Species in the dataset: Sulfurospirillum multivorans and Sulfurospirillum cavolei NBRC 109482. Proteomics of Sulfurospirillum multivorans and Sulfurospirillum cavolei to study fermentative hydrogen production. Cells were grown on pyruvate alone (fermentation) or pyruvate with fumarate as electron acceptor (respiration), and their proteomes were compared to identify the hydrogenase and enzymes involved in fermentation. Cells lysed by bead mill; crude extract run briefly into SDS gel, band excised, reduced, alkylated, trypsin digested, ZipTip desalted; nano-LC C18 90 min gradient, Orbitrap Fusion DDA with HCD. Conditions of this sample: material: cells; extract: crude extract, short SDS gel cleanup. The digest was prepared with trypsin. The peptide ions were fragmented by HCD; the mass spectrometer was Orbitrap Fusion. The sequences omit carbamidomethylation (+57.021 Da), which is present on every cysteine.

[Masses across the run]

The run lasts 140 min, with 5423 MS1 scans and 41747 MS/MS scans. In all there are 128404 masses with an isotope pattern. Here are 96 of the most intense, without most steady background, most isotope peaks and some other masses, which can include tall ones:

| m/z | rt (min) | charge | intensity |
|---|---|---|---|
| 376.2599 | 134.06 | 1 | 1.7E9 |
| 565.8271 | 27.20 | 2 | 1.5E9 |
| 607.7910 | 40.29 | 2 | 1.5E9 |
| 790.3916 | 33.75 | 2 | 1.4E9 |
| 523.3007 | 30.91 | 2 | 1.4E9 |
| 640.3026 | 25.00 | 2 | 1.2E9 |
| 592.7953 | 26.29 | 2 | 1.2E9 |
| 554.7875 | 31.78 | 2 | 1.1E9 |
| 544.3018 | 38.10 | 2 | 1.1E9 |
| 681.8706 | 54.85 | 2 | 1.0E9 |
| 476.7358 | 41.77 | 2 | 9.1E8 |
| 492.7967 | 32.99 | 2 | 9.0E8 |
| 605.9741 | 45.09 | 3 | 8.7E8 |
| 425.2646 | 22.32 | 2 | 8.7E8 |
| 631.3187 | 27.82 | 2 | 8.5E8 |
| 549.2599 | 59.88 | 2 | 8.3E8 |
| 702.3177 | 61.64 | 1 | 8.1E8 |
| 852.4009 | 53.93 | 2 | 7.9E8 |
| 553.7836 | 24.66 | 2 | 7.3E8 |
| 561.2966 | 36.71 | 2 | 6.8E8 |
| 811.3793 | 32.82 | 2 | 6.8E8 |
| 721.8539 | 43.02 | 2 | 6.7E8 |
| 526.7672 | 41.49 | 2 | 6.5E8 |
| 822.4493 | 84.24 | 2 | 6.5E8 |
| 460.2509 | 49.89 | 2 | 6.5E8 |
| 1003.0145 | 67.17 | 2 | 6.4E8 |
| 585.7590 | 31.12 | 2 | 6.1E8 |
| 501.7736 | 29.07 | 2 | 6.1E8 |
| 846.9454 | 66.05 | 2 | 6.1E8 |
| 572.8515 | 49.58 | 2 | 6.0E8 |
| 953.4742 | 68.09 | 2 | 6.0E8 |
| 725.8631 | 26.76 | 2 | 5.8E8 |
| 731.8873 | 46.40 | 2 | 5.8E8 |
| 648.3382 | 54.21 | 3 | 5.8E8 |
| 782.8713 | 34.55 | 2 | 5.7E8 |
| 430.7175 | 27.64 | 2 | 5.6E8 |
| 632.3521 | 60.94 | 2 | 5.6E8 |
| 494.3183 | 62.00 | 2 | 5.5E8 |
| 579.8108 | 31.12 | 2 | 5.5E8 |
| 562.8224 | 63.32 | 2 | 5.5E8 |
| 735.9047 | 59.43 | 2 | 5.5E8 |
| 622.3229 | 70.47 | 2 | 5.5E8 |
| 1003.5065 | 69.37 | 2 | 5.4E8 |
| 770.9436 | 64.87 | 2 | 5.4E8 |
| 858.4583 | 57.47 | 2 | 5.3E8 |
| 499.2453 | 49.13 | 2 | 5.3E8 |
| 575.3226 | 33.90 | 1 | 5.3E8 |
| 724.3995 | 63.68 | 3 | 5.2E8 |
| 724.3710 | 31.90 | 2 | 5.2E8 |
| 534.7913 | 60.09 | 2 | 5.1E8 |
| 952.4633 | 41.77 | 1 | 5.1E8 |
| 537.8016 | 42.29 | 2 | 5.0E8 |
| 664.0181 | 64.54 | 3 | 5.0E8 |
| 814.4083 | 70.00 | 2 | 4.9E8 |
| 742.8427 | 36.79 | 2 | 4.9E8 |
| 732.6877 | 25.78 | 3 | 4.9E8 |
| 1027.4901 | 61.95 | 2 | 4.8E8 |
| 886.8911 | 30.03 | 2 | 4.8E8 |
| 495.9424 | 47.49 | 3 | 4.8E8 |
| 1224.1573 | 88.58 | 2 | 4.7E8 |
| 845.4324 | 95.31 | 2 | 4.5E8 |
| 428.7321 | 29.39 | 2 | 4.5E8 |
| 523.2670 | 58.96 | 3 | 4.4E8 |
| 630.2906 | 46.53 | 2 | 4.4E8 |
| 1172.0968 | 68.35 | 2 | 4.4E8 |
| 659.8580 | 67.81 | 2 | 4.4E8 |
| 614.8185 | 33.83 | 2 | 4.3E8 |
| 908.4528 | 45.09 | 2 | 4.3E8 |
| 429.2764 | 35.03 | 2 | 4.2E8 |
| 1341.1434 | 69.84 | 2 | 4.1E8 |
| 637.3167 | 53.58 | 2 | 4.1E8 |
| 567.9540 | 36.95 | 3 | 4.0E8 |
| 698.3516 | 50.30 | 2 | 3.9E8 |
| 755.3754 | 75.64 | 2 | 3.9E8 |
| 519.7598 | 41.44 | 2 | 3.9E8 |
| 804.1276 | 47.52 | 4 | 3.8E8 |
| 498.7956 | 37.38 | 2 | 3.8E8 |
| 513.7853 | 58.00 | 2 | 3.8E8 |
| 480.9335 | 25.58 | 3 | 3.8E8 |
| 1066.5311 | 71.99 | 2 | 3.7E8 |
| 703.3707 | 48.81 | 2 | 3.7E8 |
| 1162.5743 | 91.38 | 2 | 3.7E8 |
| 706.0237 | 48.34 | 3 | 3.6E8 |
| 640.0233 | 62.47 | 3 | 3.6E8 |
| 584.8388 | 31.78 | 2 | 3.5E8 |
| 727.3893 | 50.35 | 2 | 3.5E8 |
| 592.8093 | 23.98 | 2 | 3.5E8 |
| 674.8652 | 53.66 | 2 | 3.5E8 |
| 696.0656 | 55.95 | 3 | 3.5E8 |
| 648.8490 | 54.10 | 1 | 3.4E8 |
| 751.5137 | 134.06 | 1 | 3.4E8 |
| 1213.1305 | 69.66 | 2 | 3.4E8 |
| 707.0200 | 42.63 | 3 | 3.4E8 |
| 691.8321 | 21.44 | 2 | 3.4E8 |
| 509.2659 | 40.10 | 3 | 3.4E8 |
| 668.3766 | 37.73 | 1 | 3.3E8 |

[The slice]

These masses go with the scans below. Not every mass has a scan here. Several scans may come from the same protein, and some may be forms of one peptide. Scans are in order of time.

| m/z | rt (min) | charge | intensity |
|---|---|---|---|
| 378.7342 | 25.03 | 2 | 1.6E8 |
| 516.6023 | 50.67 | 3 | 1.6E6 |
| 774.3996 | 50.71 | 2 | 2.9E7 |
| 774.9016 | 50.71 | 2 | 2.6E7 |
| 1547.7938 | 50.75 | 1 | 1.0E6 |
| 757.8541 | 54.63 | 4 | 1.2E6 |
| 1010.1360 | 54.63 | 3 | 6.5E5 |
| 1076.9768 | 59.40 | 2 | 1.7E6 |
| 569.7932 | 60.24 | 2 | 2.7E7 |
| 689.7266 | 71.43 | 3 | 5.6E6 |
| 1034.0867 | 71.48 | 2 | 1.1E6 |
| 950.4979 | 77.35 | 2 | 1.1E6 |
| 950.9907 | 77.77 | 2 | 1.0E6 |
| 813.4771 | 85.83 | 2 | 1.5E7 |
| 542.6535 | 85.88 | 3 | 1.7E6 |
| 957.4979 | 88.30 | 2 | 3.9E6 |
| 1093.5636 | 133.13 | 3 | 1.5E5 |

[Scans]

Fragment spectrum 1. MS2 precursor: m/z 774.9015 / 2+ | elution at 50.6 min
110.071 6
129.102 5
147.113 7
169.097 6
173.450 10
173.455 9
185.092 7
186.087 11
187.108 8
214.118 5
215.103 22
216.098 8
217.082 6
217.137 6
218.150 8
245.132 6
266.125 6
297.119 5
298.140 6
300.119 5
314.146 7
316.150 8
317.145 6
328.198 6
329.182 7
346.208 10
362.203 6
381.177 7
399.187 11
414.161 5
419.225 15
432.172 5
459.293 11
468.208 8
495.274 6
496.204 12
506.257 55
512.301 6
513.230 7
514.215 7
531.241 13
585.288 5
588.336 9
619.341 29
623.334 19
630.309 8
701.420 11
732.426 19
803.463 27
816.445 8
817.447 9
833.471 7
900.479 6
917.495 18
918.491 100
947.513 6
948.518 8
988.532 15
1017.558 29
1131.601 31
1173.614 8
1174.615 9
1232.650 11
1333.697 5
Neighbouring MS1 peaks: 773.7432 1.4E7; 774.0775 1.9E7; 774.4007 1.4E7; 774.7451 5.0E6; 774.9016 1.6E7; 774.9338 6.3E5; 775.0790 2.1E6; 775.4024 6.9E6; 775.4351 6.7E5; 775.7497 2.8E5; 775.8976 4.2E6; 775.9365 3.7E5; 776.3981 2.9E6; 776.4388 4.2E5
Assigned peaks:
147.113: y1 +K
362.203: y3 +SQ
419.225: y4 +G
506.257: y5 +S
619.341: y6 +I
732.426: y7 +L
803.463: y8 +A
918.491: y9 +D
1017.558: y10 +V
1131.601: y11 +N
1232.650: y12 +T
1333.697: y13 +T
215.103: b2 +VD
316.150: b3 +T
531.241: b5 +TN
630.309: b6 +V
129.102: y1-H2O
900.479: y9-H2O
298.140: b3-H2O
399.187: b4-H2O
513.230: b5-H2O
514.215: b5-NH3
187.108: a2
214.118: internal NV
216.098: internal TN
217.082: internal DT
317.145: internal TTN
432.172: internal DTTN
Shortlist:
1. VDTTNVDALISGSQK as its M+1 isotope, 99%
Source protein: Aminotransferase (SMUL_2665, A0AA86ANF0)

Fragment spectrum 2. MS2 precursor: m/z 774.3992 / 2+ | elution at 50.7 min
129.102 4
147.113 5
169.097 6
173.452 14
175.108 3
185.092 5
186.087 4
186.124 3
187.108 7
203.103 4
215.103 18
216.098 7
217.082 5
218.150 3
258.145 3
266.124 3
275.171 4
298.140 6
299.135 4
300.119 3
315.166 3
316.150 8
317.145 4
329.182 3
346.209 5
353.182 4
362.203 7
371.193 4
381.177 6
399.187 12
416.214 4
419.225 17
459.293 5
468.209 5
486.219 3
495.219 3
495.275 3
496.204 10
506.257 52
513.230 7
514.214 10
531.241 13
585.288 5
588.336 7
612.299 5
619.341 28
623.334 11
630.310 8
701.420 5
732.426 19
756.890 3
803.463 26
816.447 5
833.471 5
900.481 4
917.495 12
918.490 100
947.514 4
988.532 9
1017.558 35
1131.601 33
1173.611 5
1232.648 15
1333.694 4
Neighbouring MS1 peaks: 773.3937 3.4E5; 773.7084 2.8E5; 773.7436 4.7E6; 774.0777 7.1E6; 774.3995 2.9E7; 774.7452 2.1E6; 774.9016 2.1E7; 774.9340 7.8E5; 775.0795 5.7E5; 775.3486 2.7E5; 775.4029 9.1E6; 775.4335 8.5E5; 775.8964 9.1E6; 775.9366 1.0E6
Assigned peaks:
147.113: y1 +K
275.171: y2 +Q
362.203: y3 +S
419.225: y4 +G
506.257: y5 +S
619.341: y6 +I
732.426: y7 +L
803.463: y8 +A
918.490: y9 +D
1017.558: y10 +V
1131.601: y11 +N
1232.648: y12 +T
1333.694: y13 +T
215.103: b2 +VD
316.150: b3 +T
531.241: b5 +TN
630.310: b6 +V
129.102: y1-H2O
258.145: y2-NH3
900.481: y9-H2O
298.140: b3-H2O
399.187: b4-H2O
513.230: b5-H2O
514.214: b5-NH3
612.299: b6-H2O
187.108: a2
175.108: internal TT-CO
185.092: internal TT-H2O
203.103: internal TT
216.098: internal TN
217.082: internal DT
299.135: internal TTN-H2O
315.166: internal TNV
317.145: internal TTN
416.214: internal TTNV
Shortlist:
1. VDTTNVDALISGSQK, 99%
Source protein: Aminotransferase (SMUL_2665, A0AA86ANF0)
Likely also present: IMIHQPLGGAQGQATDIEIQAK [z=3] - y2 218.150, y3 346.209, y4 459.293, b4 495.275, y5 588.336, b5 623.334, y6 701.420, y7 816.447, b7 833.471, y8 917.495, b9 947.514, y9 988.532, y11 1173.611

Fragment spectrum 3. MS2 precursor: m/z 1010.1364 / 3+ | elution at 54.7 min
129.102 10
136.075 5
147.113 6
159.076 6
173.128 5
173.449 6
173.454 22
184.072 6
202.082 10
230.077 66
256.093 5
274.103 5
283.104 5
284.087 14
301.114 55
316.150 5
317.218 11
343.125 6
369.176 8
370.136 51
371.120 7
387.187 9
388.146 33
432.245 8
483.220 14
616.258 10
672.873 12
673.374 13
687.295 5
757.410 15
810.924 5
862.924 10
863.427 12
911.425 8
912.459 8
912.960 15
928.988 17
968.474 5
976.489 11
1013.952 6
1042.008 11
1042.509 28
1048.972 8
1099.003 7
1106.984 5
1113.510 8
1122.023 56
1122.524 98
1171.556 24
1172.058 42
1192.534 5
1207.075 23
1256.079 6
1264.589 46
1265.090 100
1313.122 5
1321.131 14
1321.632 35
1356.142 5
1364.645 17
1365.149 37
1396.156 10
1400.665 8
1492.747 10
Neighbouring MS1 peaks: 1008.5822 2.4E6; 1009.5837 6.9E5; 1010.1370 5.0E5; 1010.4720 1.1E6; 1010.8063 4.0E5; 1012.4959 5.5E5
Assigned peaks:
147.113: y1 +K
317.218: y3 +VA
432.245: y4 +D
757.410: y7 +PVE
862.924: y16(2+)
912.459: y17(2+) +V
976.489: y18(2+) +Q
1042.008: y19(2+) +M
1122.023: y20(2+) +C
1171.556: y21(2+) +V
1207.075: y22(2+) +A
1264.589: y23(2+) +D
1321.131: y24(2+) +I
1364.645: y25(2+) +S
230.077: b2 +ND
301.114: b3 +A
388.146: b4 +S
616.258: b6 +ID
687.295: b7 +A
129.102: y1-H2O
1113.510: y20-NH3(2+)
1256.079: y23-NH3(2+)
1356.142: y25-NH3(2+)
283.104: b3-H2O
284.087: b3-NH3
370.136: b4-H2O
371.120: b4-NH3
483.220: b5-H2O
202.082: a2
159.076: internal AS
256.093: internal DAS-H2O
274.103: internal DAS
316.150: internal SID
387.187: internal DASI
863.427: y16(2+) M+1
912.960: y17(2+) M+1
1122.524: y20(2+) M+1
1172.058: y21(2+) M+1
1265.090: y23(2+) M+1
1321.632: y24(2+) M+1
1365.149: y25(2+) M+1
Shortlist:
1. NDASIDAVCMQVCESAGGLRHPVEDVAK, 99%
Source protein: Aminotransferase (SMUL_2665, A0AA86ANF0)

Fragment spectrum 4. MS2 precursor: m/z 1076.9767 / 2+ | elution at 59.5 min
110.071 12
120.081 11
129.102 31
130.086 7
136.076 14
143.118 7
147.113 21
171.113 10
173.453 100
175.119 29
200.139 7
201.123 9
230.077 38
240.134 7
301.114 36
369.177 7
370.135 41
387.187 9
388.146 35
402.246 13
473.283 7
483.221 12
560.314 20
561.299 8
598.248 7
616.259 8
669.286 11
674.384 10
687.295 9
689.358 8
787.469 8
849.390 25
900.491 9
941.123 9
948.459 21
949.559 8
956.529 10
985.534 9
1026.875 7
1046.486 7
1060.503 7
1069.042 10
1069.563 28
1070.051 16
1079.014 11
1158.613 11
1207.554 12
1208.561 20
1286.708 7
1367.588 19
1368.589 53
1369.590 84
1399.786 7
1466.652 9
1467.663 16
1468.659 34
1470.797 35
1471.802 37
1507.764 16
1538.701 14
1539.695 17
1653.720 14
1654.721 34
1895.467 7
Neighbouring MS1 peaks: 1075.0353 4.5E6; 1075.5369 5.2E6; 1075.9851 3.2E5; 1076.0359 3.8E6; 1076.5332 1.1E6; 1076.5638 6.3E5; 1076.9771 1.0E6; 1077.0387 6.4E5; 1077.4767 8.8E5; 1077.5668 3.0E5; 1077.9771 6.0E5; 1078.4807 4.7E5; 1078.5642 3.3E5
Against scan 3, this peptide measures about 875.45 Da lighter. Shared peaks include scan 3's b2, b3, b4, b6 and b7.
Assigned peaks:
175.119: y1 +R
402.246: y4 +GGL
473.283: y5 +A
560.314: y6 +S
689.358: y7 +E
849.390: y8 +C
948.459: y9 +V
1207.554: y11 +MQ
1367.588: y12 +C
1466.652: y13 +V
230.077: b2 +ND
301.114: b3 +A
388.146: b4 +S
616.259: b6 +ID
687.295: b7 +A
370.135: b4-H2O
483.221: b5-H2O
598.248: b6-H2O
669.286: b7-H2O
387.187: internal DASI
Shortlist:
1. NDASIDAVCMQVCESAGGLR, 99%
Source protein: Aminotransferase (SMUL_2665, A0AA86ANF0)

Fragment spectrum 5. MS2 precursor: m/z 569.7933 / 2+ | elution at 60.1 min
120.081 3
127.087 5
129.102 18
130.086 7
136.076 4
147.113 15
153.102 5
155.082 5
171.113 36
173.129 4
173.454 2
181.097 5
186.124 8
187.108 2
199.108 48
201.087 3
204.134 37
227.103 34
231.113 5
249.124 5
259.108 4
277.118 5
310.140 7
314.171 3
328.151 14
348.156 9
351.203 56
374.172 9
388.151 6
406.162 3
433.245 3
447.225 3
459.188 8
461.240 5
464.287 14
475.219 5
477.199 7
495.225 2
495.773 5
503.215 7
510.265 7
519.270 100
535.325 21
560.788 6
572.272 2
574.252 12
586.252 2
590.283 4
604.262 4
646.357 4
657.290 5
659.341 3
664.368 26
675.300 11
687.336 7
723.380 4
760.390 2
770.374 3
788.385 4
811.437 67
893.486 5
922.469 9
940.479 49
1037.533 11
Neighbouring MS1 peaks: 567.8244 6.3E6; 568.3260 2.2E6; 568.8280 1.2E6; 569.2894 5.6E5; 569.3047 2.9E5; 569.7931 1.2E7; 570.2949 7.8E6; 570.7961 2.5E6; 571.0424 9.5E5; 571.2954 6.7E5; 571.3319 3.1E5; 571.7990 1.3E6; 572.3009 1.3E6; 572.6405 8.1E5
Assigned peaks:
147.113: y1 +K
204.134: y2 +G
351.203: y3 +F
464.287: y4 +I
535.325: y5 +A
664.368: y6 +E
811.437: y7 +F
940.479: y8 +E
1037.533: y9 +P
519.270: y9(2+)
199.108: b2 +TP
328.151: b3 +E
475.219: b4 +F
604.262: b5 +E
675.300: b6 +A
788.385: b7 +I
129.102: y1-H2O
130.086: y1-NH3
186.124: y2-H2O
187.108: y2-NH3
646.357: y6-H2O
922.469: y8-H2O
510.265: y9-H2O(2+)
181.097: b2-H2O
310.140: b3-H2O
586.252: b5-H2O
657.290: b6-H2O
770.374: b7-H2O
171.113: a2
447.225: a4
760.390: a7
560.788: precursor-H2O(2+)
201.087: internal EA
227.103: internal PE
249.124: internal EF-CO
259.108: internal EF-H2O
277.118: internal EF
314.171: internal EAI
348.156: internal FEA
374.172: internal PEF
388.151: internal EFE-H2O
406.162: internal EFE
461.240: internal FEAI
477.199: internal EFEA
503.215: internal PEFE
574.252: internal PEFEA
687.336: internal PEFEAI
120.081: F immonium
Shortlist:
1. TPEFEAIFGK, 99%
Source protein: Aminotransferase (SMUL_2665, A0AA86ANF0)

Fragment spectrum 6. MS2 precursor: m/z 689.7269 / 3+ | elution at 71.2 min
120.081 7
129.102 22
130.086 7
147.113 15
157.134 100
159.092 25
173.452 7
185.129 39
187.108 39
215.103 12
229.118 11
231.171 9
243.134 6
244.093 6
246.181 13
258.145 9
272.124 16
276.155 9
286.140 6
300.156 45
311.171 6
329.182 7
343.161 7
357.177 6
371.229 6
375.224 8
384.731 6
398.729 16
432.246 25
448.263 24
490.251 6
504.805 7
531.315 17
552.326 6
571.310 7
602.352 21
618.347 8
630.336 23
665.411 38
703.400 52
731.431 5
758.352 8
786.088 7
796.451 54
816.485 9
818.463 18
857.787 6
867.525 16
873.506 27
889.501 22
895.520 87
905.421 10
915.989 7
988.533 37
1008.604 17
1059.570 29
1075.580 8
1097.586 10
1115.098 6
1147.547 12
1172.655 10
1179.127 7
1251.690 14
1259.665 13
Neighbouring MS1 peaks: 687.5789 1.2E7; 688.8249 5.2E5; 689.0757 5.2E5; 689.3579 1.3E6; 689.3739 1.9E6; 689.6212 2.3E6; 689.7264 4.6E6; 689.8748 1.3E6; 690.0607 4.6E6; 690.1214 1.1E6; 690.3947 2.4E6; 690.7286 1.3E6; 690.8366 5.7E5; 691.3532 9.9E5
Assigned peaks:
147.113: y1 +K
276.155: y2 +E
375.224: y3 +V
432.246: y4 +G
531.315: y5 +V
602.352: y6 +A
703.400: y7 +T
816.485: y8 +I
873.506: y9 +G
988.533: y10 +D
1059.570: y11 +A
1172.655: y12 +I
185.129: b2 +AI
552.326: b5 +RPN
665.411: b6 +I
796.451: b7 +M
398.729: b7(2+)
895.520: b8 +V
448.263: b8(2+)
1008.604: b9 +I
504.805: b9(2+)
1251.690: b12 +ADG
818.463: b16(2+)
129.102: y1-H2O
130.086: y1-NH3
258.145: y2-H2O
157.134: a2
867.525: a8
229.118: internal VE
244.093: internal ADG
286.140: internal DGI
300.156: internal IAD
329.182: internal TAVG
357.177: internal IADG
Shortlist:
1. AIRPNIMVIADGITAVGVEK, 99%
Source protein: Aminotransferase (SMUL_2665, A0AA86ANF0)

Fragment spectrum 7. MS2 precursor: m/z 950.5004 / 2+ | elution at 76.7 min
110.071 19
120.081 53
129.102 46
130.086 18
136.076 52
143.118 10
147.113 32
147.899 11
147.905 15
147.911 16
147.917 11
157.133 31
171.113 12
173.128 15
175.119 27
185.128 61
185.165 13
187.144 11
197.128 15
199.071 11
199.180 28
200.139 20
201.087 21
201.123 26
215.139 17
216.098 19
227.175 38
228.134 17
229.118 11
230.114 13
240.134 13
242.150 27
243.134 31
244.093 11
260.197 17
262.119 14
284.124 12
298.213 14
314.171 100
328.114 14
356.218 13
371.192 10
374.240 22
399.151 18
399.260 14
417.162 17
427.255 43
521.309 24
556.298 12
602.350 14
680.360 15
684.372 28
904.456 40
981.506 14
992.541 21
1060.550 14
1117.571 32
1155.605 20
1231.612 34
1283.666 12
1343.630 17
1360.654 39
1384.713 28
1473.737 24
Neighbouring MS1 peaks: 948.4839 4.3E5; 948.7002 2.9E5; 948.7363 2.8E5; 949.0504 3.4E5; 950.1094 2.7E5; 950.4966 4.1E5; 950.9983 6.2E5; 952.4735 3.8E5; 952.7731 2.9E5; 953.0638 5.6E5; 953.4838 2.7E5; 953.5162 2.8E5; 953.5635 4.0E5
Assigned peaks:
147.113: y1 +K
260.197: y2 +L
374.240: y3 +N
521.309: y4 +F
684.372: y5 +Y
904.456: y7 +GY
1060.550: y9 +GV
1117.571: y10 +G
1231.612: y11 +N
1360.654: y12 +E
1473.737: y13 +I
185.128: b2 +AL
314.171: b3 +E
427.255: b4 +I
129.102: y1-H2O
130.086: y1-NH3
1343.630: y12-NH3
157.133: a2
399.260: a4
199.180: internal II-CO
200.139: internal NL-CO
215.139: internal LE-CO
216.098: internal EN-CO
227.175: internal II
228.134: internal NL
243.134: internal LE
244.093: internal EN
262.119: internal FN
356.218: internal LEI
120.081: F immonium
136.076: Y immonium
Shortlist:
1. ALEIIENGGVGYYFNLK, 99%
Source protein: Aminotransferase (SMUL_2665, A0AA86ANF0)

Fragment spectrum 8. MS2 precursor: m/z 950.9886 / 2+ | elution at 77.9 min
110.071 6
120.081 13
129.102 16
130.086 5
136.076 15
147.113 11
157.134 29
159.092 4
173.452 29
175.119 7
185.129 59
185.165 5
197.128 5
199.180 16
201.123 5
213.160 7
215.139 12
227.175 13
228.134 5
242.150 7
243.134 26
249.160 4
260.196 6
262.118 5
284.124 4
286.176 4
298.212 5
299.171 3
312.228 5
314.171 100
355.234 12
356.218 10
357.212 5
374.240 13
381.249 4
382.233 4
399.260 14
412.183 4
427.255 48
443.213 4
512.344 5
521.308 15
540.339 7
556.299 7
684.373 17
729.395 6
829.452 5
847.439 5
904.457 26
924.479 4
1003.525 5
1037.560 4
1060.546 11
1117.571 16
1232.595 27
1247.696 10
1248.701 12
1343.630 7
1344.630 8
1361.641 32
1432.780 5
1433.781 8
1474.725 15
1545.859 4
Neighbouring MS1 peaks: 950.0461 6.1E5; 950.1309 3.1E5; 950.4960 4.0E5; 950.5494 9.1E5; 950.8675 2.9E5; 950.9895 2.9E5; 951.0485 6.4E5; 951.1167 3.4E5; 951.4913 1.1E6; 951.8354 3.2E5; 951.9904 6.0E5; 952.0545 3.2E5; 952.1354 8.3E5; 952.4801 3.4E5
Against scan 7, the neutral mass is about 0.98 Da heavier. Shared peaks include scan 7's y1, y2, y3, y4, y5, y7, y9 and y10. Shifted by that mass: scan 7's y11 to 1232.595, y12 to 1361.641, y13 to 1474.725.
Assigned peaks:
147.113: y1 +K
260.196: y2 +L
374.240: y3 +N
521.308: y4 +F
684.373: y5 +Y
847.439: y6 +Y
904.457: y7 +G
1003.525: y8 +V
1060.546: y9 +G
1117.571: y10 +G
1232.595: y11 +N(deam)
1361.641: y12 +E
1474.725: y13 +I
185.129: b2 +AL
314.171: b3 +E
427.255: b4 +I
540.339: b5 +I
129.102: y1-H2O
130.086: y1-NH3
357.212: y3-NH3
1343.630: y12-H2O
157.134: a2
286.176: a3
399.260: a4
512.344: a5
199.180: internal II-CO
215.139: internal LE-CO
227.175: internal II
228.134: internal NL
243.134: internal LE
262.118: internal FN
356.218: internal LEI
120.081: F immonium
136.076: Y immonium
1344.630: y12-H2O M+1
Shortlist:
1. ALEIIEN(deam)GGVGYYFNLK, 99%
Source protein: Aminotransferase (SMUL_2665, A0AA86ANF0)

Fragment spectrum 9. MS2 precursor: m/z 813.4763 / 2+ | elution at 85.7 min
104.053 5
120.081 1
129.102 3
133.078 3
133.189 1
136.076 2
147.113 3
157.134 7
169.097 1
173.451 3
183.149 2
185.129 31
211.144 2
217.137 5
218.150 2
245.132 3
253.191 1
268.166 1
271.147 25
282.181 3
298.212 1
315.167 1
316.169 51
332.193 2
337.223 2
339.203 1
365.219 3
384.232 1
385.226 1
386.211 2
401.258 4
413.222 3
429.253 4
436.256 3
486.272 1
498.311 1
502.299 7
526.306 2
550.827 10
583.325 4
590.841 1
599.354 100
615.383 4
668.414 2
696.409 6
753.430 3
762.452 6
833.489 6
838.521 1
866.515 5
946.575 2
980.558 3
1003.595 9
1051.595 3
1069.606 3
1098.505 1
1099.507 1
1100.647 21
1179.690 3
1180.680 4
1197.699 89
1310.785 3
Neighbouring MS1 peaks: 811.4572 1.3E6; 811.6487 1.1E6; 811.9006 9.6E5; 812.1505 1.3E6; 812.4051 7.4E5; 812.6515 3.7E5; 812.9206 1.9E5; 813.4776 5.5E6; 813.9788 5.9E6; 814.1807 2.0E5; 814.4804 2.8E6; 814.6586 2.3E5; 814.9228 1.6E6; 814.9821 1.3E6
Assigned peaks:
147.113: y1 +K
218.150: y2 +A
332.193: y3 +N
502.299: y5 +GL
615.383: y6 +I
762.452: y7 +F
833.489: y8 +A
946.575: y9 +L
1003.595: y10 +G
1100.647: y11 +P
550.827: y11(2+)
1197.699: y12 +P
599.354: y12(2+)
1310.785: y13 +L
185.129: b2 +AL
316.169: b3 +M
429.253: b4 +L
526.306: b5 +P
129.102: y1-H2O
315.167: y3-NH3
1180.680: y12-NH3
590.841: y12-NH3(2+)
157.134: a2
401.258: a4
498.311: a5
183.149: internal LP-CO
211.144: internal LP
217.137: internal LM-CO
245.132: internal LM
268.166: internal PGL
339.203: internal PGLA
365.219: internal LPPG
436.256: internal PPGLA
486.272: internal PGLAF
583.325: internal PPGLAF
104.053: M immonium
120.081: F immonium
Shortlist:
1. ALMLPPGLAFIGLNAK, 99%
Source protein: Aminotransferase (SMUL_2665, A0AA86ANF0)

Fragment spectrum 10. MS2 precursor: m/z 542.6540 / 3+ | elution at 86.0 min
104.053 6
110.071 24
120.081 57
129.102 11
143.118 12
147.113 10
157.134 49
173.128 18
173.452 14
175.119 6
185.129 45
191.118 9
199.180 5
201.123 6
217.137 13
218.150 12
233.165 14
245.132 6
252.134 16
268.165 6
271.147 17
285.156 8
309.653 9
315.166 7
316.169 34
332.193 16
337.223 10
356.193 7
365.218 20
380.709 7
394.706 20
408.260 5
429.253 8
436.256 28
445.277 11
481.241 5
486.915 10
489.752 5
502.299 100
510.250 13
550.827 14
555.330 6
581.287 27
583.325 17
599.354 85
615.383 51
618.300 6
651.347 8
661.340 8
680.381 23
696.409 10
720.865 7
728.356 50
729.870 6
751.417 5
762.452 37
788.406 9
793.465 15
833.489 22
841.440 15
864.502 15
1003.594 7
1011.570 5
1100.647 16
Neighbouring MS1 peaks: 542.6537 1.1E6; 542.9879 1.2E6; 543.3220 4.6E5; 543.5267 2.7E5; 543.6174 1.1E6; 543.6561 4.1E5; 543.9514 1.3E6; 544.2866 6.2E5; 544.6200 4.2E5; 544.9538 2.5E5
The same neutral mass as scan 9, at another charge and at about the same time. The peaks in common include that scan's y5, y6, y7, y8, y10, y11, y11(2+) and y12(2+).
Assigned peaks:
147.113: y1 +K
218.150: y2 +A
332.193: y3 +N
445.277: y4 +L
502.299: y5 +G
615.383: y6 +I
762.452: y7 +F
833.489: y8 +A
1003.594: y10 +GL
1100.647: y11 +P
550.827: y11(2+)
599.354: y12(2+) +P
185.129: b2 +AL
316.169: b3 +M
429.253: b4 +L
680.381: b7 +PPG
793.465: b8 +L
864.502: b9 +A
1011.570: b10 +F
129.102: y1-H2O
201.123: y2-NH3
315.166: y3-NH3
157.134: a2
217.137: internal LM-CO
245.132: internal LM
252.134: internal PPG
268.165: internal PGL
285.156: internal GLN
356.193: internal GLNA
365.218: internal LPPG
436.256: internal PPGLA
583.325: internal PPGLAF
104.053: M immonium
120.081: F immonium
Shortlist:
1. ALMLPPGLAFIGLNAK, 99%
Source protein: Aminotransferase (SMUL_2665, A0AA86ANF0)
Likely also present: GIHTLEHLFAGFMR [z=3] - y1 175.119, y4 510.250, y5 581.287, b6 651.347, y6 728.356, b7 788.406, y7 841.440

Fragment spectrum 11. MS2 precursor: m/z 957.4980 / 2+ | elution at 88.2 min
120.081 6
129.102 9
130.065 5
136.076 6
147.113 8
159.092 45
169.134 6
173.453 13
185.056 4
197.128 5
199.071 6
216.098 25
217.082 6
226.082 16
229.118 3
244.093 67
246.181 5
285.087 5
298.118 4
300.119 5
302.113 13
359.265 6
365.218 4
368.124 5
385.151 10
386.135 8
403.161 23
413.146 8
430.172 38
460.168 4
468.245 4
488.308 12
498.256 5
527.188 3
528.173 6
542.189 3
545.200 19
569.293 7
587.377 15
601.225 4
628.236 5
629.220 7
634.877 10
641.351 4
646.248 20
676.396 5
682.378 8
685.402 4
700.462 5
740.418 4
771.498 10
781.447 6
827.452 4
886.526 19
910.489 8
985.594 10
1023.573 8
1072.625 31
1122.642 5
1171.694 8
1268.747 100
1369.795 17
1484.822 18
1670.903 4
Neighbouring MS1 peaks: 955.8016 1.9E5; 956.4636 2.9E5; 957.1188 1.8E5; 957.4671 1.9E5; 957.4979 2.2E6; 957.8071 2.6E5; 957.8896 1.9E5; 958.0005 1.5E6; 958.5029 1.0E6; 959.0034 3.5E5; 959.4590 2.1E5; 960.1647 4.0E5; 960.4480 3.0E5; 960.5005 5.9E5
Assigned peaks:
147.113: y1 +K
246.181: y2 +V
359.265: y3 +L
488.308: y4 +E
587.377: y5 +V
700.462: y6 +I
771.498: y7 +A
886.526: y8 +D
985.594: y9 +V
1072.625: y10 +S
1171.694: y11 +V
1268.747: y12 +P
634.877: y12(2+)
1369.795: y13 +T
685.402: y13(2+)
1484.822: y14 +D
1670.903: y15 +W
244.093: b2 +NE
430.172: b3 +W
545.200: b4 +D
646.248: b5 +T
129.102: y1-H2O
676.396: y13-H2O(2+)
226.082: b2-H2O
413.146: b3-NH3
527.188: b4-H2O
528.173: b4-NH3
628.236: b5-H2O
629.220: b5-NH3
216.098: a2
169.134: internal PV-CO
197.128: internal PV
199.071: internal DT-H2O
217.082: internal DT
229.118: internal VE
302.113: internal WD
385.151: internal WDT-H2O
403.161: internal WDT
498.256: internal PVSVD
569.293: internal PVSVDA
159.092: W immonium
Shortlist:
1. NEWDTPVSVDAIVELVK, 99%
Source protein: Aminotransferase (SMUL_2665, A0AA86ANF0)

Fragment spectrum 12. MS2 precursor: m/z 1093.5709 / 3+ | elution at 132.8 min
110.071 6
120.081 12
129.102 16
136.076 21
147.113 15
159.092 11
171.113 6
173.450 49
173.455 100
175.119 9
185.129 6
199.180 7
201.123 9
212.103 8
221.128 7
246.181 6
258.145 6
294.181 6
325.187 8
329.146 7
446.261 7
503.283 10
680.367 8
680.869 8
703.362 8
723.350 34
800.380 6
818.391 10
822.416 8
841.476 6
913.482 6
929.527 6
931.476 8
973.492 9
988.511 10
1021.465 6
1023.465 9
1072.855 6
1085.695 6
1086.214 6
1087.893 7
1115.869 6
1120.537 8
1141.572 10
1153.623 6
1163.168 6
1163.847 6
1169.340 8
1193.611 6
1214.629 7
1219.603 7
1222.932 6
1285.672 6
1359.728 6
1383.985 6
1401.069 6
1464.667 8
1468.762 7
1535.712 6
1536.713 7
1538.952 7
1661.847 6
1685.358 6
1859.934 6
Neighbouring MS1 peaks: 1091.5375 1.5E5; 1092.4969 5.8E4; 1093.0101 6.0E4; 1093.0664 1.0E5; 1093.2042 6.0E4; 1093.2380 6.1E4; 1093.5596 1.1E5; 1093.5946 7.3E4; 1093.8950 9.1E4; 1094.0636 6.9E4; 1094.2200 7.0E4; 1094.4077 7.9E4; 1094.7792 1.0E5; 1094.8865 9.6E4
Assigned peaks:
147.113: y1 +K
446.261: y4 +GLE
503.283: y5 +G
703.362: y7 +AE
818.391: y8 +D
931.476: y9 +I
1464.667: y13
1535.712: y14 +A
1359.728: b13
680.367: b13(2+)
129.102: y1-H2O
258.145: y2-H2O
800.380: y8-H2O
1193.611: y23-NH3(2+)
159.092: W immonium
680.869: b13(2+) M+1
1536.713: y14 M+1
Shortlist:
1. KNTTAWTAATTLVIGLVAMCELIDAEGGLEK as its M+2 isotope, 90%
Source protein: Aminotransferase (SMUL_2665, A0AA86ANF0)

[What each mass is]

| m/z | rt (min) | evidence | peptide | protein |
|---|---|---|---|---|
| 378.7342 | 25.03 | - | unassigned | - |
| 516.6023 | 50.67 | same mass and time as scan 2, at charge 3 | VDTTNVDALISGSQK | Aminotransferase (A0AA86ANF0) |
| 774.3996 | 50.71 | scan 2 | VDTTNVDALISGSQK | Aminotransferase (A0AA86ANF0) |
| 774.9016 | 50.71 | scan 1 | VDTTNVDALISGSQK as its M+1 isotope | Aminotransferase (A0AA86ANF0) |
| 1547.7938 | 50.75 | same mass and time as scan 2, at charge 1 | VDTTNVDALISGSQK | Aminotransferase (A0AA86ANF0) |
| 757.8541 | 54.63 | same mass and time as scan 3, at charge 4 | NDASIDAVCMQVCESAGGLRHPVEDVAK | Aminotransferase (A0AA86ANF0) |
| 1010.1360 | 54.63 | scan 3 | NDASIDAVCMQVCESAGGLRHPVEDVAK | Aminotransferase (A0AA86ANF0) |
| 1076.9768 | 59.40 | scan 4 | NDASIDAVCMQVCESAGGLR | Aminotransferase (A0AA86ANF0) |
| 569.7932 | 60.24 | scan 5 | TPEFEAIFGK | Aminotransferase (A0AA86ANF0) |
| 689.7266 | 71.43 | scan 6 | AIRPNIMVIADGITAVGVEK | Aminotransferase (A0AA86ANF0) |
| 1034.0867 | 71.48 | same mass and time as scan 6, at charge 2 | AIRPNIMVIADGITAVGVEK | Aminotransferase (A0AA86ANF0) |
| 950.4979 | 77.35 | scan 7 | ALEIIENGGVGYYFNLK | Aminotransferase (A0AA86ANF0) |
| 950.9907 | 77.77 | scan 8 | ALEIIEN(deam)GGVGYYFNLK | Aminotransferase (A0AA86ANF0) |
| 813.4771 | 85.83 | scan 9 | ALMLPPGLAFIGLNAK | Aminotransferase (A0AA86ANF0) |
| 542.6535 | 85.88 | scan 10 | ALMLPPGLAFIGLNAK | Aminotransferase (A0AA86ANF0) |
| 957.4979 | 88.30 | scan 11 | NEWDTPVSVDAIVELVK | Aminotransferase (A0AA86ANF0) |
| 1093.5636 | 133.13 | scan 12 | KNTTAWTAATTLVIGLVAMCELIDAEGGLEK as its M+2 isotope | Aminotransferase (A0AA86ANF0) |

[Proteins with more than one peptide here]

- Scans 1, 2, 3, 4, 5, 6, 7, 8, 9, 10, 11 and 12: 9 peptides of Aminotransferase (SMUL_2665, A0AA86ANF0). These scans cover residues 28-37, 102-146, 150-217 and 225-255 of its 369 residues.